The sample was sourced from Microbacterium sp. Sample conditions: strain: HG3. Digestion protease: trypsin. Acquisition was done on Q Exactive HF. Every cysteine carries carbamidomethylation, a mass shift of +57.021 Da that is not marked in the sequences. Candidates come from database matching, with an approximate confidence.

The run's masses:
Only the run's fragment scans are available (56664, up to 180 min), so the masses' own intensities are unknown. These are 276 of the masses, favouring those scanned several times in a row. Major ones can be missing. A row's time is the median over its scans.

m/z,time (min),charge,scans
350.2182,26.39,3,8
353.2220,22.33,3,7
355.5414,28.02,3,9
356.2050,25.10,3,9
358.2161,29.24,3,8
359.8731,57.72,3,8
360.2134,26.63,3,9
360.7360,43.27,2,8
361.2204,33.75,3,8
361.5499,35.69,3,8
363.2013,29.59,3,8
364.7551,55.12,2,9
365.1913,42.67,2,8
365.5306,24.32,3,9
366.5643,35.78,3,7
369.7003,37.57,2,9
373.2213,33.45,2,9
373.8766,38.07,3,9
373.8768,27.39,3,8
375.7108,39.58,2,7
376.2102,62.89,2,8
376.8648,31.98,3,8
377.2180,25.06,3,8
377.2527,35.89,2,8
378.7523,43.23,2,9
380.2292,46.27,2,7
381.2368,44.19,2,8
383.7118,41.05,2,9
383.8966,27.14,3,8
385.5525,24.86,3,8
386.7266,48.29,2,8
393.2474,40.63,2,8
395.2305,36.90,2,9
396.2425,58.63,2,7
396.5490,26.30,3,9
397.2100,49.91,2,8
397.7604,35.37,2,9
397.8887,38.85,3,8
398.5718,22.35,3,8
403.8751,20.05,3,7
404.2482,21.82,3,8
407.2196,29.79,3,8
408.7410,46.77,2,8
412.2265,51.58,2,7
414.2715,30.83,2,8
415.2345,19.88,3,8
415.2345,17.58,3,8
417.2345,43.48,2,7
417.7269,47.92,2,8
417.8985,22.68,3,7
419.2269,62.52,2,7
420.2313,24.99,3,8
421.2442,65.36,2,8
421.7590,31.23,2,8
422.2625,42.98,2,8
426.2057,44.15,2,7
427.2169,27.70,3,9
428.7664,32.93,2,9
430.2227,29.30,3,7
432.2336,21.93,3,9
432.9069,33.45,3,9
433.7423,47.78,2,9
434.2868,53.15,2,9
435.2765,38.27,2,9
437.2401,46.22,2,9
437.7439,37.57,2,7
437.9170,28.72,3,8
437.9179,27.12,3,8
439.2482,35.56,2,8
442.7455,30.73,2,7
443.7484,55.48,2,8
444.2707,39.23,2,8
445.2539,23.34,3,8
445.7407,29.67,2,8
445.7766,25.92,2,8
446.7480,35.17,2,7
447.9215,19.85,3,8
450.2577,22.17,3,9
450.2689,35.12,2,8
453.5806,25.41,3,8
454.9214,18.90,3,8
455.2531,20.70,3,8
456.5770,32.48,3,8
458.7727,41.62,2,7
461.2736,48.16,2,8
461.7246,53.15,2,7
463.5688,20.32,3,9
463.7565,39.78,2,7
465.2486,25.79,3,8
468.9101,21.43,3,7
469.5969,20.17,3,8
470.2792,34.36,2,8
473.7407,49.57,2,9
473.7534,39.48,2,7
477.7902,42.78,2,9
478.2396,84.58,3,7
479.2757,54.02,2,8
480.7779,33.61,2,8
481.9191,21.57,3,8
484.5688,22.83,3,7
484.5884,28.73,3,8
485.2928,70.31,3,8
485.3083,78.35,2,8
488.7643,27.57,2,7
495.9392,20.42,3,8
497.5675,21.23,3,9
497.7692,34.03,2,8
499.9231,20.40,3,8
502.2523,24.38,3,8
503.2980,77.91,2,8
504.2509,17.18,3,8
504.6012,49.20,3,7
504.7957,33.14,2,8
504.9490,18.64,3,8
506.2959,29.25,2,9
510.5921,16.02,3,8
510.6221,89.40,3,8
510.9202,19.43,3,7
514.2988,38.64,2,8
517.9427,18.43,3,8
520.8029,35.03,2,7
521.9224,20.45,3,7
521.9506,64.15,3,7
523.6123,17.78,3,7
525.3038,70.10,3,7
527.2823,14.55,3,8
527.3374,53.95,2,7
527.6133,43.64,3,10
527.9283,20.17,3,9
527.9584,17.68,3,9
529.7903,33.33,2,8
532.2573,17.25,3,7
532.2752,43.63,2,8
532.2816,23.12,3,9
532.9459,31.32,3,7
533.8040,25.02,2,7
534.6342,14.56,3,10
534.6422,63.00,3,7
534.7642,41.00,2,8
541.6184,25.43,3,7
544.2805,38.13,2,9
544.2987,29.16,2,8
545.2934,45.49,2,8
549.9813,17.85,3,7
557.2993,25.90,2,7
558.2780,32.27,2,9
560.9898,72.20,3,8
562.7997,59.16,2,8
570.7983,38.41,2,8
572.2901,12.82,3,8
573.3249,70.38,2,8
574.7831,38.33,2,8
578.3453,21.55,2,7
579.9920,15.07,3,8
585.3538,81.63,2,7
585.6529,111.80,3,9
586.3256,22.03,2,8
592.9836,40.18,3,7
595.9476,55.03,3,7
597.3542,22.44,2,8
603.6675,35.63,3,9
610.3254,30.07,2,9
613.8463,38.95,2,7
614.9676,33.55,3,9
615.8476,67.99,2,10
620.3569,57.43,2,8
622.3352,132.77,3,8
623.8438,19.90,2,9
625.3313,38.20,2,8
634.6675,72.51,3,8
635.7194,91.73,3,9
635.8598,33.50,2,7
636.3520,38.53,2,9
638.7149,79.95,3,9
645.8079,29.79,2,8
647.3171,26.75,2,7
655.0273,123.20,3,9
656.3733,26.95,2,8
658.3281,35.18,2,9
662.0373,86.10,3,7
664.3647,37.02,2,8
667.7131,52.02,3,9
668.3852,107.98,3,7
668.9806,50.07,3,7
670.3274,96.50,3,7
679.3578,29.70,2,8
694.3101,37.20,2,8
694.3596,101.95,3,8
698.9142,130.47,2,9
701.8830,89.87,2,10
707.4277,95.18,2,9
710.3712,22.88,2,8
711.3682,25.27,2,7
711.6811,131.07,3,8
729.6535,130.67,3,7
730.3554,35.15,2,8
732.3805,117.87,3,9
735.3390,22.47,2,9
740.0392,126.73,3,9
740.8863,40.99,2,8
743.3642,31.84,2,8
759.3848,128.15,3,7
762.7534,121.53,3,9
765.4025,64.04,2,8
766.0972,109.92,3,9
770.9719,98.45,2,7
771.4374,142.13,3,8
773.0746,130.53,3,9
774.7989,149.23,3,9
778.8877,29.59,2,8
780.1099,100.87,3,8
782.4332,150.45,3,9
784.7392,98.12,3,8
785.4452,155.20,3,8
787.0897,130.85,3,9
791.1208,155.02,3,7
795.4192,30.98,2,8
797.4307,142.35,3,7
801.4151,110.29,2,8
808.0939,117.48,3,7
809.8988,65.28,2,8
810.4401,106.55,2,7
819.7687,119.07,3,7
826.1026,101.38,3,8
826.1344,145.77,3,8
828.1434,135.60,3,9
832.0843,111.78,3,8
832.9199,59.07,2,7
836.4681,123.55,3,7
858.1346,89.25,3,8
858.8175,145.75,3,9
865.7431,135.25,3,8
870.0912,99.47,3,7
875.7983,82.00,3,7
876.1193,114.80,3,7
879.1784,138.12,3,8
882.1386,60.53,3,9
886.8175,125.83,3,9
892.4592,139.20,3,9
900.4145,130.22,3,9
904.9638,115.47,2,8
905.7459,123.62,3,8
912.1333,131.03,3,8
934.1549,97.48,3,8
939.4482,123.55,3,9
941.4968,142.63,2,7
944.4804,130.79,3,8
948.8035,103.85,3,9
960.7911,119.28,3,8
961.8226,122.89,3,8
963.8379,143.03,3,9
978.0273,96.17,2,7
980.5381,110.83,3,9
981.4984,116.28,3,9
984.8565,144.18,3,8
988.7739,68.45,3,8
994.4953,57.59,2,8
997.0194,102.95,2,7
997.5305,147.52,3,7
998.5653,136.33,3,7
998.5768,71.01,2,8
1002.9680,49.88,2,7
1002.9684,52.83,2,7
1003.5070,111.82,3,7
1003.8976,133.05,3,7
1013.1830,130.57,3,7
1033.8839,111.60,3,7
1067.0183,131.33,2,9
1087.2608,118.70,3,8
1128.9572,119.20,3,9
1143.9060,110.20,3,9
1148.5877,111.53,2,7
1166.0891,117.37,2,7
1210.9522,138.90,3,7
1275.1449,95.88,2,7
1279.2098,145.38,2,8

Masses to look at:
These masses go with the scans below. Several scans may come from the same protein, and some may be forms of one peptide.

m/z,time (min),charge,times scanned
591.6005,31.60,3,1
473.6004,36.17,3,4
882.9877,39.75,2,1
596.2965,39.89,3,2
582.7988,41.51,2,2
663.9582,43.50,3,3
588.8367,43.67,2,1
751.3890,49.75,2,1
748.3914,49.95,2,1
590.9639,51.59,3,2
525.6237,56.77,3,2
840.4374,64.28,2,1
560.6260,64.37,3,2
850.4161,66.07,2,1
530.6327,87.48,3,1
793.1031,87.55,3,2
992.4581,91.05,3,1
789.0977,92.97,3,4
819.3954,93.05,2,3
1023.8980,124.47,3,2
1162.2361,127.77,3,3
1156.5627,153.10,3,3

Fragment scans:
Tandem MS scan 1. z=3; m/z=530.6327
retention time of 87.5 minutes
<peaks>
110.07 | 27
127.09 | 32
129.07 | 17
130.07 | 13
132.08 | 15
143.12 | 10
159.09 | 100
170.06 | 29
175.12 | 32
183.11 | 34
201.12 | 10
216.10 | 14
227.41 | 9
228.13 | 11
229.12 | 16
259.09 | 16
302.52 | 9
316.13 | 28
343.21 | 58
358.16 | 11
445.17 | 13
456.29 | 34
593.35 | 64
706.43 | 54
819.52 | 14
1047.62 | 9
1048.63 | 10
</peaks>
Peaks accounted for: imm(W) at 159.09; y5 at 593.35; y3 at 343.21; y6 at 706.43; y4 at 456.29; y1 at 175.12; internal WE at 316.13; imm(H) at 110.07; b2 at 129.07; internal EV at 229.12; internal EE at 259.09; y7 at 819.52; internal WEE at 445.17; internal EEV at 358.16; b3 at 228.13; internal EV-CO at 201.12; y9 isotope at 1048.63; y9 at 1047.62
Suggested sequence: GAVWEEVIIHLPAR
Match confidence: 99%

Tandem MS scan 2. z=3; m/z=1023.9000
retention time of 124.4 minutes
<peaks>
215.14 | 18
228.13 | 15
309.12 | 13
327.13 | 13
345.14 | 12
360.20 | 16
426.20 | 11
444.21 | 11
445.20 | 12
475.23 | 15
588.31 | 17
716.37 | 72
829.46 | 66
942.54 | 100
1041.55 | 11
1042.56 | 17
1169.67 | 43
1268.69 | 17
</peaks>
Peaks accounted for: none made
Suggested sequence: unidentified

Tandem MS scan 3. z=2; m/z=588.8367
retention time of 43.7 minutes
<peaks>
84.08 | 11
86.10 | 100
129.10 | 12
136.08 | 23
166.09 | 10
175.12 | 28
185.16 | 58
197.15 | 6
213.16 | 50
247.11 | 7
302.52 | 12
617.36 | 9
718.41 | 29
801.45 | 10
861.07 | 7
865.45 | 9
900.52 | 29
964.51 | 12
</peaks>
Peaks accounted for: imm(L/I) at 86.10; a2 at 185.16; b2 at 213.16; y8-CH4SO at 900.52; y6 at 718.41; y1 at 175.12; y8 at 964.51; y7-CH4SO at 801.45; y5 at 617.36; y7 at 865.45; internal VM[Oxidation] at 247.11
Suggested sequence: IVVM[Oxidation]TTEVLR
Match confidence: 99%

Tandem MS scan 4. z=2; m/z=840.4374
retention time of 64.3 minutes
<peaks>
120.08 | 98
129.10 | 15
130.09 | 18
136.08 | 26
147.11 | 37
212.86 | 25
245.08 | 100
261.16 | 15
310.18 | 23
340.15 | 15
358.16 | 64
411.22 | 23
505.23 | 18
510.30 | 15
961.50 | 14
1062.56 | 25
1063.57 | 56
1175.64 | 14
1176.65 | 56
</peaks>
Peaks accounted for: b2 at 245.08; imm(F) at 120.08; b3 at 358.16; y1 at 147.11; imm(Y) at 136.08; y9 at 1062.56; y3 at 411.22; y2 at 310.18; b4 at 505.23; y1-NH3 at 130.09; internal LF at 261.16; b3-H2O at 340.15; y1-H2O at 129.10; y10 at 1175.64; y8 at 961.50
Suggested sequence: EDLFLTSNHLVTYK
Match confidence: 99%

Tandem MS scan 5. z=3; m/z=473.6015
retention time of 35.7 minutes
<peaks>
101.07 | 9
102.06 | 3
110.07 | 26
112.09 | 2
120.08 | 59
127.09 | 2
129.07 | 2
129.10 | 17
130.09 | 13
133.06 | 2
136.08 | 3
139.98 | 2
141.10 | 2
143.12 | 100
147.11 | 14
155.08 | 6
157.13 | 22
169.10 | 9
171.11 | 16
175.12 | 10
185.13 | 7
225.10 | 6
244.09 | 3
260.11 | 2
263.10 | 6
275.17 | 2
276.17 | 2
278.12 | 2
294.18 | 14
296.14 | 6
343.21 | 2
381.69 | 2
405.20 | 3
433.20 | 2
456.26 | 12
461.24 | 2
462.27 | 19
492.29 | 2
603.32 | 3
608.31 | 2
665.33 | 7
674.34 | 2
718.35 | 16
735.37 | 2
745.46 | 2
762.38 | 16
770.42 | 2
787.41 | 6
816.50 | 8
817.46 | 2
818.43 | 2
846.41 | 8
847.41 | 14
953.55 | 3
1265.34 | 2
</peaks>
Peaks accounted for: a2 at 143.12; imm(F) at 120.08; imm(H) at 110.07; internal IA-CO at 157.13; y4 at 462.27; y1-H2O at 129.10; b2 at 171.11; y1 at 147.11; y2 at 294.18; y1-NH3 at 130.09; internal AG-CO at 101.07; internal PA at 169.10; y8 at 816.50; internal IA at 185.13; internal SH at 225.10; internal ASH at 296.14; y9 at 953.55; internal AG at 129.07; internal ASH-H2O at 278.12; b7 at 674.34; internal PA-CO at 141.10; y7 at 745.46; y2-H2O at 276.17; internal ASHH at 433.20
Suggested sequence: GIASHHAGLLPAFK
Match confidence: 99%

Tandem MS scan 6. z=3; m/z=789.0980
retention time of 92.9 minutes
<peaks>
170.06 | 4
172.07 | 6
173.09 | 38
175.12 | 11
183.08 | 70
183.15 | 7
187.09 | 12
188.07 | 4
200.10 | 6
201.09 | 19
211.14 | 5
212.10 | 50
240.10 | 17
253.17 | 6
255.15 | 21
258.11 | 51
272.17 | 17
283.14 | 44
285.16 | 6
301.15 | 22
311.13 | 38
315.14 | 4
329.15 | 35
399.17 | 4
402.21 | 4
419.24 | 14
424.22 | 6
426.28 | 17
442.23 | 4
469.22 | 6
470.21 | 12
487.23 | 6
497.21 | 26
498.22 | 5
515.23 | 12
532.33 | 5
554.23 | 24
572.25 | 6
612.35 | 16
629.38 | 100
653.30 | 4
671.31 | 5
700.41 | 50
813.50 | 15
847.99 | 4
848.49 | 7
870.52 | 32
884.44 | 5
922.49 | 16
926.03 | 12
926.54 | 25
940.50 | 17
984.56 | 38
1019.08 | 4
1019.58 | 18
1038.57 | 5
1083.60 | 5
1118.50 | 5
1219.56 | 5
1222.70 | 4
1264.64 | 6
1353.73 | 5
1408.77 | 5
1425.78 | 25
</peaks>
Peaks accounted for: y5 at 629.38; b2-H2O at 183.08; b3 at 258.11; y6 at 700.41; y9 at 984.56; b4-H2O at 311.13; a2 at 173.09; b4 at 329.15; y8 at 870.52; b5-H2O at 497.21; y18++ isotope at 926.54; y14 at 1425.78; b6-H2O at 554.23; a4 at 301.15; y2-NH3 at 255.15; b2 at 201.09; y2 at 272.17; internal GVLR at 426.28; b9 at 940.50; b3-H2O at 240.10; y5-NH3 at 612.35; b9-H2O at 922.49; y7 at 813.50; y3 at 419.24; y18++ at 926.03; b5 at 515.23; y1 at 175.12; internal PL-CO at 183.15; y16++ isotope at 848.49; a5 at 487.23; b13-H2O at 1264.64; internal NGL at 285.16; internal AGA at 200.10; internal NG at 172.07; b6 at 572.25; internal PL at 211.14; y4 at 532.33; y14-NH3 at 1408.77; b7 at 671.31; b21-H2O++ at 1038.57; b7-H2O at 653.30; internal PGTSV at 442.23; internal GAW at 315.14; y19++ at 1019.08; y3-NH3 at 402.21; y16++ at 847.99
Suggested sequence: EAGAWGVLRPGTSVNGLAPLFPR
Match confidence: 99%

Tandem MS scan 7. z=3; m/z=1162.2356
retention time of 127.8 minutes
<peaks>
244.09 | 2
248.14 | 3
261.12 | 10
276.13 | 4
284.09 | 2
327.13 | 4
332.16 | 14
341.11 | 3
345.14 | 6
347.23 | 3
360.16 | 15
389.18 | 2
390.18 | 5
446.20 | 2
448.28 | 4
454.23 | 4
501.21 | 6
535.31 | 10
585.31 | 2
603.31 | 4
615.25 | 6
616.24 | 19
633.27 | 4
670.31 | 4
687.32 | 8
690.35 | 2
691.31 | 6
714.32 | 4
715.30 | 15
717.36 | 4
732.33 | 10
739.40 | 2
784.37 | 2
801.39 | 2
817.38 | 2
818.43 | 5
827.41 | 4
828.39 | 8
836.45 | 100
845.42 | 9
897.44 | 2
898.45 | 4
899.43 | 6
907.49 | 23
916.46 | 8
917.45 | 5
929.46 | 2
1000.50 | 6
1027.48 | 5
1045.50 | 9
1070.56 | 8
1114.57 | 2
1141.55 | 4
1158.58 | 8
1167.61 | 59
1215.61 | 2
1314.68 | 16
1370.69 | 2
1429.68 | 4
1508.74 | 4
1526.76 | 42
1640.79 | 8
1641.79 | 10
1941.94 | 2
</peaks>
Peaks accounted for: y8 at 836.45; y11 at 1167.61; y14 at 1526.76; y9 at 907.49; b6-NH3 at 616.24; y12 at 1314.68; b7-NH3 at 715.30; internal PDF at 360.16; internal PYA at 332.16; internal PY at 261.12; y5 at 535.31; y15 isotope at 1641.79; b7 at 732.33; b8 at 845.42; b10 at 1045.50; y10 at 1070.56; b8-NH3 at 828.39; y15 at 1640.79; b9 at 916.46; b11 at 1158.58; b6-H2O at 615.25; internal PDFPYA at 691.31; b9-NH3 at 899.43; b5-NH3 at 501.21; internal TEN at 345.14; b10-H2O at 1027.48; y8-H2O at 818.43; b4 at 390.18; internal PGFSTL at 603.31; y14-H2O at 1508.74; b9-H2O at 898.45; y4 at 448.28; b7-H2O at 714.32; b8-H2O at 827.41; b2 at 276.13; b11-NH3 at 1141.55; internal NPD at 327.13; b6 at 633.27; a2 at 248.14; y3 at 347.23; y7 at 739.40; b12 at 1215.61; internal QD at 244.09; internal YAPG at 389.18; b19-NH3 at 1941.94
Suggested sequence: QFGGQDVLAELGTATENLNPDFPYAPGFSTLSK
Match confidence: 99%

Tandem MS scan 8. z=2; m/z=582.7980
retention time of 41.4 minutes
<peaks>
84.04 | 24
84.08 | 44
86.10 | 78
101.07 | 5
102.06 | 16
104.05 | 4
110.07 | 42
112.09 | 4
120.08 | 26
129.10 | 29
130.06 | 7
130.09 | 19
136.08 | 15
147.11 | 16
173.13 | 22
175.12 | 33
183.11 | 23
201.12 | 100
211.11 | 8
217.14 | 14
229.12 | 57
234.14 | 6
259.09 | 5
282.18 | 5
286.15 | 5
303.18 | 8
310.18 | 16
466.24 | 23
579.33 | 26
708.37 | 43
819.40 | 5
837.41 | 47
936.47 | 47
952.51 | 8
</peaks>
Peaks accounted for: a2 at 201.12; imm(L/I) at 86.10; b2 at 229.12; y6 at 837.41; y7 at 936.47; y5 at 708.37; y1 at 175.12; y4 at 579.33; imm(E-H2O) at 84.04; y3 at 466.24; a1 at 102.06; b3-H2O at 310.18; imm(Y) at 136.08; b2-H2O at 211.11; y2 at 303.18; y6-H2O at 819.40; internal EE at 259.09; imm(Q) at 101.07; y2-NH3 at 286.15; imm(R-NH3) at 112.09
Suggested sequence: EVVEELYQR
Match confidence: 99%

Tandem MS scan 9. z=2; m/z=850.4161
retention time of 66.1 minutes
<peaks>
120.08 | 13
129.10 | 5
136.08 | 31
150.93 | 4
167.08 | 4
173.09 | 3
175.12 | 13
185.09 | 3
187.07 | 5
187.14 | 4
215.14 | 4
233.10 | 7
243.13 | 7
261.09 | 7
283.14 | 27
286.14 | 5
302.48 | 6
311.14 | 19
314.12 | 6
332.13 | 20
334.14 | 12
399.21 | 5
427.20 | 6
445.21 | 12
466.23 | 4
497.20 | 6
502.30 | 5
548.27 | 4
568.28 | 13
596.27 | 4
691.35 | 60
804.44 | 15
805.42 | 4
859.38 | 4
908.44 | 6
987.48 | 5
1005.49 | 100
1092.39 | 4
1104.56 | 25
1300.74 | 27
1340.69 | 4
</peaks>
Peaks accounted for: y9 at 1005.49; imm(Y) at 136.08; a2 at 283.14; y10 at 1104.56; b2 at 311.14; imm(F) at 120.08; a5 at 568.28; internal FEG at 334.14; b4 at 497.20; y8 at 908.44; y1-H2O at 129.10; internal EGV at 286.14; y9-H2O at 987.48; internal EG at 187.07; b5 at 596.27; internal PPAAE at 466.23
Suggested sequence: YFEGVVPPAAEYTEK
Match confidence: 90%

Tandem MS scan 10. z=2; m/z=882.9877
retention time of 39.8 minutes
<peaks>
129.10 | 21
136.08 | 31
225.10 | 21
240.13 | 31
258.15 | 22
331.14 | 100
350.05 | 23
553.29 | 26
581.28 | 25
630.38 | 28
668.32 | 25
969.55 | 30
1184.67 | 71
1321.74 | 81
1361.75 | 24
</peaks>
Peaks accounted for: b3 at 331.14; y11 at 1321.74; y10 at 1184.67; y8 at 969.55; y5 at 630.38; a5 at 553.29; b5 at 581.28; b6 at 668.32; b12 at 1361.75; y2-H2O at 258.15; y1-H2O at 129.10
Suggested sequence: VCAIHSKPLELLQEK
Match confidence: 99%

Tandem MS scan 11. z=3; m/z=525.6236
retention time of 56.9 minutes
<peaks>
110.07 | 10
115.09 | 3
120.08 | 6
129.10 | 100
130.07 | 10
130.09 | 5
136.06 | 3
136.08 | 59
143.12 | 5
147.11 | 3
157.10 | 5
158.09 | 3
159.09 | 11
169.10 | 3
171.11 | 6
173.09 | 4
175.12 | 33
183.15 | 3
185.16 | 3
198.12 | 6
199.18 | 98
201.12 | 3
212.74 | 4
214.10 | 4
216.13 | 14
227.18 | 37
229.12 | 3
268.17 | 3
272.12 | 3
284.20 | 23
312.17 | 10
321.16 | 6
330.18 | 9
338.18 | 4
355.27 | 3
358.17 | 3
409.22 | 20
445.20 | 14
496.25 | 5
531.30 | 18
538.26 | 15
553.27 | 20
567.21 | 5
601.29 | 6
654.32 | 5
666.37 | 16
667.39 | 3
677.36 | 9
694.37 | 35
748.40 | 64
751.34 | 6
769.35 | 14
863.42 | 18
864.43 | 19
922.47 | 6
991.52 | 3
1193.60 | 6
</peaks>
Peaks accounted for: internal GV-CO at 129.10; a2 at 199.18; y6 at 748.40; imm(Y) at 136.08; b2 at 227.18; y1 at 175.12; b3 at 284.20; y3 at 409.22; y7 at 863.42; y4 at 538.26; internal SK at 216.13; internal GGSK at 330.18; internal LG at 171.11; y2-NH3 at 321.16; internal SK-H2O at 198.12; internal GV at 157.10; internal LG-CO at 143.12; y2 at 338.18; y1-NH3 at 158.09; y8 at 991.52
Suggested sequence: LLGVGGSKDPLEAYR
Match confidence: 99%

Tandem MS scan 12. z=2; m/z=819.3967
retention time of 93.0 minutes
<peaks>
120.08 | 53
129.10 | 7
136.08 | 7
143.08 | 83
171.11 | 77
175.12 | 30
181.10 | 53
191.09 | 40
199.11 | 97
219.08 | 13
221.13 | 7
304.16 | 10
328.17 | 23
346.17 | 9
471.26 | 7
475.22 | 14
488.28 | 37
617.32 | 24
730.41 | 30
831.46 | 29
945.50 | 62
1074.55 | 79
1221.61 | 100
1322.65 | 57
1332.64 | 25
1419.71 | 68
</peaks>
Peaks accounted for: y10 at 1221.61; internal PT at 199.11; y9 at 1074.55; internal PT-CO at 171.11; y12 at 1419.71; y8 at 945.50; y11 at 1322.65; internal PT-H2O at 181.10; imm(F) at 120.08; a2 at 191.09; y4 at 488.28; y6 at 730.41; y1 at 175.12; y7 at 831.46; y5 at 617.32; internal PTF-H2O at 328.17; internal PTFE at 475.22; b2 at 219.08; y2 at 304.16; internal PTF at 346.17; y4-NH3 at 471.26
Suggested sequence: SMPTFENTLEALER
Match confidence: 70%
Alternatives: SMPTFENTIEALER, probability 25%
Leucine and isoleucine cannot be told apart here.

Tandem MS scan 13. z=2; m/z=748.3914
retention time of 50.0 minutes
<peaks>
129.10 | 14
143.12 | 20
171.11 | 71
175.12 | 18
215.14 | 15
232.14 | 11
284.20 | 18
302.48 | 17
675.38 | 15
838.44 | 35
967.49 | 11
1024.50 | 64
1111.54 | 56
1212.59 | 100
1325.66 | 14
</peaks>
Peaks accounted for: y11 at 1212.59; b2 at 171.11; y9 at 1024.50; y10 at 1111.54; y7 at 838.44; a2 at 143.12; b3 at 284.20; y1 at 175.12; internal IT at 215.14; y6 at 675.38; y12 at 1325.66; y8 at 967.49; y2 at 232.14
Suggested sequence: VAITSGEYTQLTGR
Match confidence: 99%

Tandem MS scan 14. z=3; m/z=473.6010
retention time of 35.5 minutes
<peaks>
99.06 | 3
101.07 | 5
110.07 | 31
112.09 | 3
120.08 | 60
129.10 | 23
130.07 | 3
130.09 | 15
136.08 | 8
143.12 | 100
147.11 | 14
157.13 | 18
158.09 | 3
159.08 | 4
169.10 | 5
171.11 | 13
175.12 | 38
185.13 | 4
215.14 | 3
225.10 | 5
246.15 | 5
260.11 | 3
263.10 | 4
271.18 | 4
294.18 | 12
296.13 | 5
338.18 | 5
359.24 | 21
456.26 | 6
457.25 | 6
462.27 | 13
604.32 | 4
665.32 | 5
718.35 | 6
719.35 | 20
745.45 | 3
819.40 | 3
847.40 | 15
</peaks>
Same precursor as scan 5 and at about the same time. The peaks in common include that scan's b2, y1, y2, y4 and y7.
Peaks accounted for: a2 at 143.12; imm(F) at 120.08; imm(H) at 110.07; y1-H2O at 129.10; internal IA-CO at 157.13; y1-NH3 at 130.09; y1 at 147.11; b2 at 171.11; y4 at 462.27; y2 at 294.18; internal SH at 225.10; internal ASH at 296.13; internal PA at 169.10; internal IA at 185.13; internal AS at 159.08; y7 at 745.45
Suggested sequence: GIASHHAGLLPAFK
Match confidence: 90%

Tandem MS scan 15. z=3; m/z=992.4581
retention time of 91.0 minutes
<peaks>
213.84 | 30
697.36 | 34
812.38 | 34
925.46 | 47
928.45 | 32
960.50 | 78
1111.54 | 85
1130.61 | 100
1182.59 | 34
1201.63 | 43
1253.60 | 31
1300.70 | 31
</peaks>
Peaks accounted for: y8 at 1111.54; y7 at 925.46; y5 at 697.36; y9 at 1182.59; y6 at 812.38; y10 at 1253.60
Suggested sequence: ATETFDQGHATSEYLAAAWLDQAWHR
Match confidence: 60%

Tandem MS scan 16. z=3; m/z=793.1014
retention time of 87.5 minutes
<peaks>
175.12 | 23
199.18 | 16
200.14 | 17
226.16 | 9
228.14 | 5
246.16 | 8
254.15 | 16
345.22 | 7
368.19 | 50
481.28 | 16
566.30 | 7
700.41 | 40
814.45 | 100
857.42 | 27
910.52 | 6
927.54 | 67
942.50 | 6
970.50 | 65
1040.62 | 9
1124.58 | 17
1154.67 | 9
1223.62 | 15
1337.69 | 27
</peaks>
Peaks accounted for: y8 at 814.45; y9 at 927.54; b9 at 970.50; internal PGVN at 368.19; y7 at 700.41; b13 at 1337.69; b8 at 857.42; y1 at 175.12; b11 at 1124.58; internal NI-CO at 200.14; internal PGVNI at 481.28; internal PGV at 254.15; y11 at 1154.67; y10 at 1040.62; y2 at 246.16; b5 at 566.30; y3 at 345.22; a9 at 942.50; y9-NH3 at 910.52; internal NI at 228.14
Suggested sequence: LTDVHAGYLPGVNILNGANLVAR
Match confidence: 99%

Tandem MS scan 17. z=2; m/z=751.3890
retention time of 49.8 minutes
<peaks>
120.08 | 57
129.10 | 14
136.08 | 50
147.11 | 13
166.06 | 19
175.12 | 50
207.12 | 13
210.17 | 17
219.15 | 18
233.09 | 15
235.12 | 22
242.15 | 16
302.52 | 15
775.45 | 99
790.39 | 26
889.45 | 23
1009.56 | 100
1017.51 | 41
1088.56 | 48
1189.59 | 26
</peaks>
Peaks accounted for: y1 at 175.12; y9 at 1088.56; y8 at 1017.51; y10 at 1189.59; y6 at 790.39; y7 at 889.45; b3 at 242.15
Suggested sequence: AGLATAQVNQELMR
Match confidence: 65%
Alternatives: AGIATAQVNQELMR, probability 20%
Leucine and isoleucine cannot be told apart here.

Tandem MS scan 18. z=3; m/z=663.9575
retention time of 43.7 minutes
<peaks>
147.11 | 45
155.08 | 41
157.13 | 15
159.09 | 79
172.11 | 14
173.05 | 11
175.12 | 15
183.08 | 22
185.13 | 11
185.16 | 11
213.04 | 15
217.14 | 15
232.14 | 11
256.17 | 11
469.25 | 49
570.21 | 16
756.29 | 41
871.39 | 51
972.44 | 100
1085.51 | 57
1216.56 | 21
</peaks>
Peaks accounted for: y9 at 972.44; imm(W) at 159.09; y10 at 1085.51; y8 at 871.39; y4 at 469.25; y1 at 147.11; b7-H2O at 756.29; b2-NH3 at 183.08; y11 at 1216.56; b6-H2O at 570.21; a2 at 172.11; internal GD at 173.05
Suggested sequence: QAGDDTWMLTGTDEHGQK
Match confidence: 90%

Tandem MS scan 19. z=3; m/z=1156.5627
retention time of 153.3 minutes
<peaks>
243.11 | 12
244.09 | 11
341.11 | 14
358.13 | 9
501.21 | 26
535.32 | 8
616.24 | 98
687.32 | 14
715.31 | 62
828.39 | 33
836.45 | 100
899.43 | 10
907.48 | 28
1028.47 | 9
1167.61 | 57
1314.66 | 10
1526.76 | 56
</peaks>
Against scan 7, the neutral mass is about 17.02 Da lighter. Shared peaks include scan 7's y5, y8, y9, y11, y12 and y14. Shifted by that mass: scan 7's b6 to 616.24, b7 to 715.31, b8 to 828.39, b9 to 899.43, b10 to 1028.47.
Peaks accounted for: y8 at 836.45; b6 at 616.24; b7 at 715.31; y11 at 1167.61; y14 at 1526.76; b8 at 828.39; y9 at 907.48; b5 at 501.21; internal GGQ at 243.11; internal QD at 244.09; y12 at 1314.66; b9 at 899.43; b10 at 1028.47; internal GGQD at 358.13; y5 at 535.32
Suggested sequence: [Gln->pyro-Glu]-QFGGQDVLAELGTATENLNPDFPYAPGFSTLSK
Match confidence: 90%

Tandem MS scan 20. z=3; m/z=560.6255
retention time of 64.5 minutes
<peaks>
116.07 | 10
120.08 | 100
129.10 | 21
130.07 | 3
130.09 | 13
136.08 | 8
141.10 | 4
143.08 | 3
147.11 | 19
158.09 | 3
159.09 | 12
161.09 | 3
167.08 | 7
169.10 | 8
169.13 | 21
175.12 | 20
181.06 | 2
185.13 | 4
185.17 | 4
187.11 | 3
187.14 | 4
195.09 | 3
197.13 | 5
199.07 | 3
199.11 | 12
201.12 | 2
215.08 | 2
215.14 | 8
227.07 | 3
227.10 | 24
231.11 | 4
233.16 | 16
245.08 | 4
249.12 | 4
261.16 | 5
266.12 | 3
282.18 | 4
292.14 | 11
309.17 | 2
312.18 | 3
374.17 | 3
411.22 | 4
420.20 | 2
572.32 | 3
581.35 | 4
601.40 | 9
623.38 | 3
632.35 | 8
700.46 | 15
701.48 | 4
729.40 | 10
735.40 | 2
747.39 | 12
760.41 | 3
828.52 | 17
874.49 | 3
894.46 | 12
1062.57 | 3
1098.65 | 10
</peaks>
The same neutral mass as scan 4, in a different charge state and at about the same time. Shared peaks include scan 4's b2, y1, y3 and y9.
Peaks accounted for: imm(F) at 120.08; y1-H2O at 129.10; y1 at 147.11; y1-NH3 at 130.09; imm(Y) at 136.08; y3 at 411.22; b2 at 245.08; b2-H2O at 227.07; y5 at 623.38; y7 at 874.49; y9 at 1062.57
Suggested sequence: EDLFLTSNHLVTYK
Match confidence: 90%

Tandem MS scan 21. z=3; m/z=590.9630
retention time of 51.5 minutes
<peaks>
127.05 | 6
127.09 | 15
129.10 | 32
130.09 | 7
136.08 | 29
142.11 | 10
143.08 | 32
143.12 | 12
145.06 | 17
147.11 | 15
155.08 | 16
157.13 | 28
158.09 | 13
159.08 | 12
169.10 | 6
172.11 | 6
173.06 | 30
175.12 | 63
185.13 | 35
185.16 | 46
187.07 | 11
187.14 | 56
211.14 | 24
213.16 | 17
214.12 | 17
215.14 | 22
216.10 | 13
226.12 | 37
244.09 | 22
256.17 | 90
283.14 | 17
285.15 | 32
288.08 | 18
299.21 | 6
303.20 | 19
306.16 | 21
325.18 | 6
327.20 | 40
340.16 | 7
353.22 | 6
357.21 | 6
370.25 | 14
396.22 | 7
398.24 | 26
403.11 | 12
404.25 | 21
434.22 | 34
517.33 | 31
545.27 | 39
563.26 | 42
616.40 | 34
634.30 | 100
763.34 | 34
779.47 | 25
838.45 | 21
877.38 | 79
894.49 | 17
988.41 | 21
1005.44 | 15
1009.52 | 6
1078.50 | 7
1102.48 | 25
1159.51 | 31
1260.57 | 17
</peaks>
Peaks accounted for: y5 at 634.30; b3 at 256.17; y7 at 877.38; y1 at 175.12; internal LT-CO at 187.14; y4 at 563.26; b4 at 327.20; internal PQ at 226.12; internal AI at 185.13; y6 at 763.34; y3 at 434.22; b2 at 143.08; y10 at 1159.51; internal AI-CO at 157.13; b5 at 398.24; y9 at 1102.48; internal NE at 244.09; internal LT at 215.14; y8-NH3 at 988.41; y2 at 306.16; y11 at 1260.57; internal GPQ at 283.14; internal GP at 155.08; internal GP-CO at 127.09; y8 at 1005.44; a5 at 370.25; y1-NH3 at 158.09; internal NE-CO at 216.10; internal TG at 159.08; internal PQN at 340.16; internal AALT at 357.21; a4 at 299.21
Suggested sequence: AAIAALTGPQNEAEQMR
Match confidence: 99%

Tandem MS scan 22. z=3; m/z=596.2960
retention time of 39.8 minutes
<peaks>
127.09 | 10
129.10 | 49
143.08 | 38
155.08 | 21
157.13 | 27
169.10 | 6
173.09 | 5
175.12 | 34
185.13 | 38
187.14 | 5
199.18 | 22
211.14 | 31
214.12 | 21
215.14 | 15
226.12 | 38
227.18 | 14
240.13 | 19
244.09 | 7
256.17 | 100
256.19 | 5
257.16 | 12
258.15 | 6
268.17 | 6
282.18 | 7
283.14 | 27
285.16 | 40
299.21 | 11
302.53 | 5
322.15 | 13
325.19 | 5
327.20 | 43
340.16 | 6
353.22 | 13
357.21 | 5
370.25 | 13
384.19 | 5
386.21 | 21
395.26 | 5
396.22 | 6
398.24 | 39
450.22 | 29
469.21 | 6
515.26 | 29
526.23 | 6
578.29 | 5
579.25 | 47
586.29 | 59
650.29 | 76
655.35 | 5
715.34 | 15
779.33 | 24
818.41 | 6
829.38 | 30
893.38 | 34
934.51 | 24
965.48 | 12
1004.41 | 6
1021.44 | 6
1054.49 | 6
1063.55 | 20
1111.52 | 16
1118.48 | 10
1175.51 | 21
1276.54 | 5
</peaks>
Compared with scan 21, this peptide measures about 16.00 Da heavier. The peaks in common include that scan's b2, b3, b4, b5 and y1. Shifted by that mass: that scan's y2 to 322.15, y3 to 450.22, y4 to 579.25, y5 to 650.29, y6 to 779.33.
Peaks accounted for: b3 at 256.17; y5 at 650.29; y5-CH4SO at 586.29; y4 at 579.25; b4 at 327.20; b5 at 398.24; internal AI at 185.13; b2 at 143.08; internal PQ at 226.12; y7 at 893.38; y1 at 175.12; y7-CH4SO at 829.38; y3 at 450.22; y4-CH4SO at 515.26; internal AI-CO at 157.13; internal GPQ at 283.14; y6 at 779.33; y10 at 1175.51; internal GP at 155.08; y3-CH4SO at 386.21; y10-CH4SO at 1111.52; internal LT at 215.14; y6-CH4SO at 715.34; y2 at 322.15; a5 at 370.25; a4 at 299.21; y9 at 1118.48; internal GP-CO at 127.09; internal NE at 244.09; y9-CH4SO at 1054.49; y8 at 1021.44; internal PQN at 340.16; y8-NH3 at 1004.41; y2-CH4SO at 258.15; internal TGPQ at 384.19; y11 at 1276.54; internal LT-CO at 187.14; internal AALT at 357.21
Suggested sequence: AAIAALTGPQNEAEQM[Oxidation]R
Match confidence: 99%

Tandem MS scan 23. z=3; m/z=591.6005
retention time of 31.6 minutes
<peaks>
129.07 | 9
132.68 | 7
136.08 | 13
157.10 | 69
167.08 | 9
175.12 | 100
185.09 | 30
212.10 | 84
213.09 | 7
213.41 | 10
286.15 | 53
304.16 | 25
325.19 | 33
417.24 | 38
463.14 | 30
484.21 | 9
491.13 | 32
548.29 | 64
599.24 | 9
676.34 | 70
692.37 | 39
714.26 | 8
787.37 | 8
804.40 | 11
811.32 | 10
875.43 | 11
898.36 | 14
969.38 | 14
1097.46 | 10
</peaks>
Peaks accounted for: y1 at 175.12; y5 at 676.34; a2 at 157.10; y4 at 548.29; y2-H2O at 286.15; y3 at 417.24; b2 at 185.09; y2 at 304.16; b8 at 898.36; b9 at 969.38; y6 at 804.40; y7 at 875.43; internal PDDR at 484.21; b2-H2O at 167.08; y6-NH3 at 787.37; internal PD at 213.09
Suggested sequence: SPDDRPDDAQQMLER
Match confidence: 99%

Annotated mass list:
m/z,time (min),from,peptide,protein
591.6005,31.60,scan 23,SPDDRPDDAQQMLER,non-specific serine/threonine protein kinase (A0A4Y4B8J4)
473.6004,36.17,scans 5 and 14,GIASHHAGLLPAFK,a variant or close relative of DEAD/DEAH box helicase (A0AAJ5VEH1)
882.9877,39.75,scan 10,VCAIHSKPLELLQEK,metG
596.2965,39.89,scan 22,AAIAALTGPQNEAEQM[Oxidation]R,-
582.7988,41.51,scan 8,EVVEELYQR,DEAD/DEAH box helicase (A0AAJ5VEH1)
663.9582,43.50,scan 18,QAGDDTWMLTGTDEHGQK,metG
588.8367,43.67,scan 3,IVVM[Oxidation]TTEVLR,DEAD/DEAH box helicase (A0AAJ5VEH1)
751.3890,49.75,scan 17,AGLATAQVNQELMR (I or L uncertain),-
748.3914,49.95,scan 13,VAITSGEYTQLTGR,DEAD/DEAH box helicase (A0AAJ5VEH1)
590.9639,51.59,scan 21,AAIAALTGPQNEAEQMR,-
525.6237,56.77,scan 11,LLGVGGSKDPLEAYR,dcp
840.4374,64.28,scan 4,EDLFLTSNHLVTYK,-
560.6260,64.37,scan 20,EDLFLTSNHLVTYK,-
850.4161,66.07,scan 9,YFEGVVPPAAEYTEK,metG
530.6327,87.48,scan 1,GAVWEEVIIHLPAR,DEAD/DEAH box helicase (A0AAJ5VEH1)
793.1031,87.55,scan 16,LTDVHAGYLPGVNILNGANLVAR,ABC transporter ATP-binding protein (A0AAD3X1I4)
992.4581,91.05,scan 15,ATETFDQGHATSEYLAAAWLDQAWHR (uncertain),"dcp, if the peptide is right"
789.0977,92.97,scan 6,EAGAWGVLRPGTSVNGLAPLFPR,metG
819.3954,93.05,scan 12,SMPTFENTLEALER (I or L uncertain),dcp
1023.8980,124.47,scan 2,unassigned,-
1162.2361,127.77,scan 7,QFGGQDVLAELGTATENLNPDFPYAPGFSTLSK,-
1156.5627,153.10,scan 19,[Gln->pyro-Glu]-QFGGQDVLAELGTATENLNPDFPYAPGFSTLSK,-

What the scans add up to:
- Scans 1, 3, 5, 8, 13 and 14: 5 peptides of DEAD/DEAH box helicase (PWF71_08425, A0AAJ5VEH1, Microbacterium maritypicum) or of its close relatives.
- Scans 6, 9, 10 and 18: 4 peptides of Methionine--tRNA ligase (metG, A0AAJ5V8S7, Microbacterium maritypicum). These scans cover residues 40-57, 154-168, 375-389 and 503-525 of its 530 residues.
- Scans 11 and 12: 2 peptides of Peptidyl-dipeptidase Dcp (dcp, A0A4Y4B8A6, Microbacterium maritypicum). These scans cover residues 52-65 and 649-663 of its 683 residues. Scan 15 may belong here too.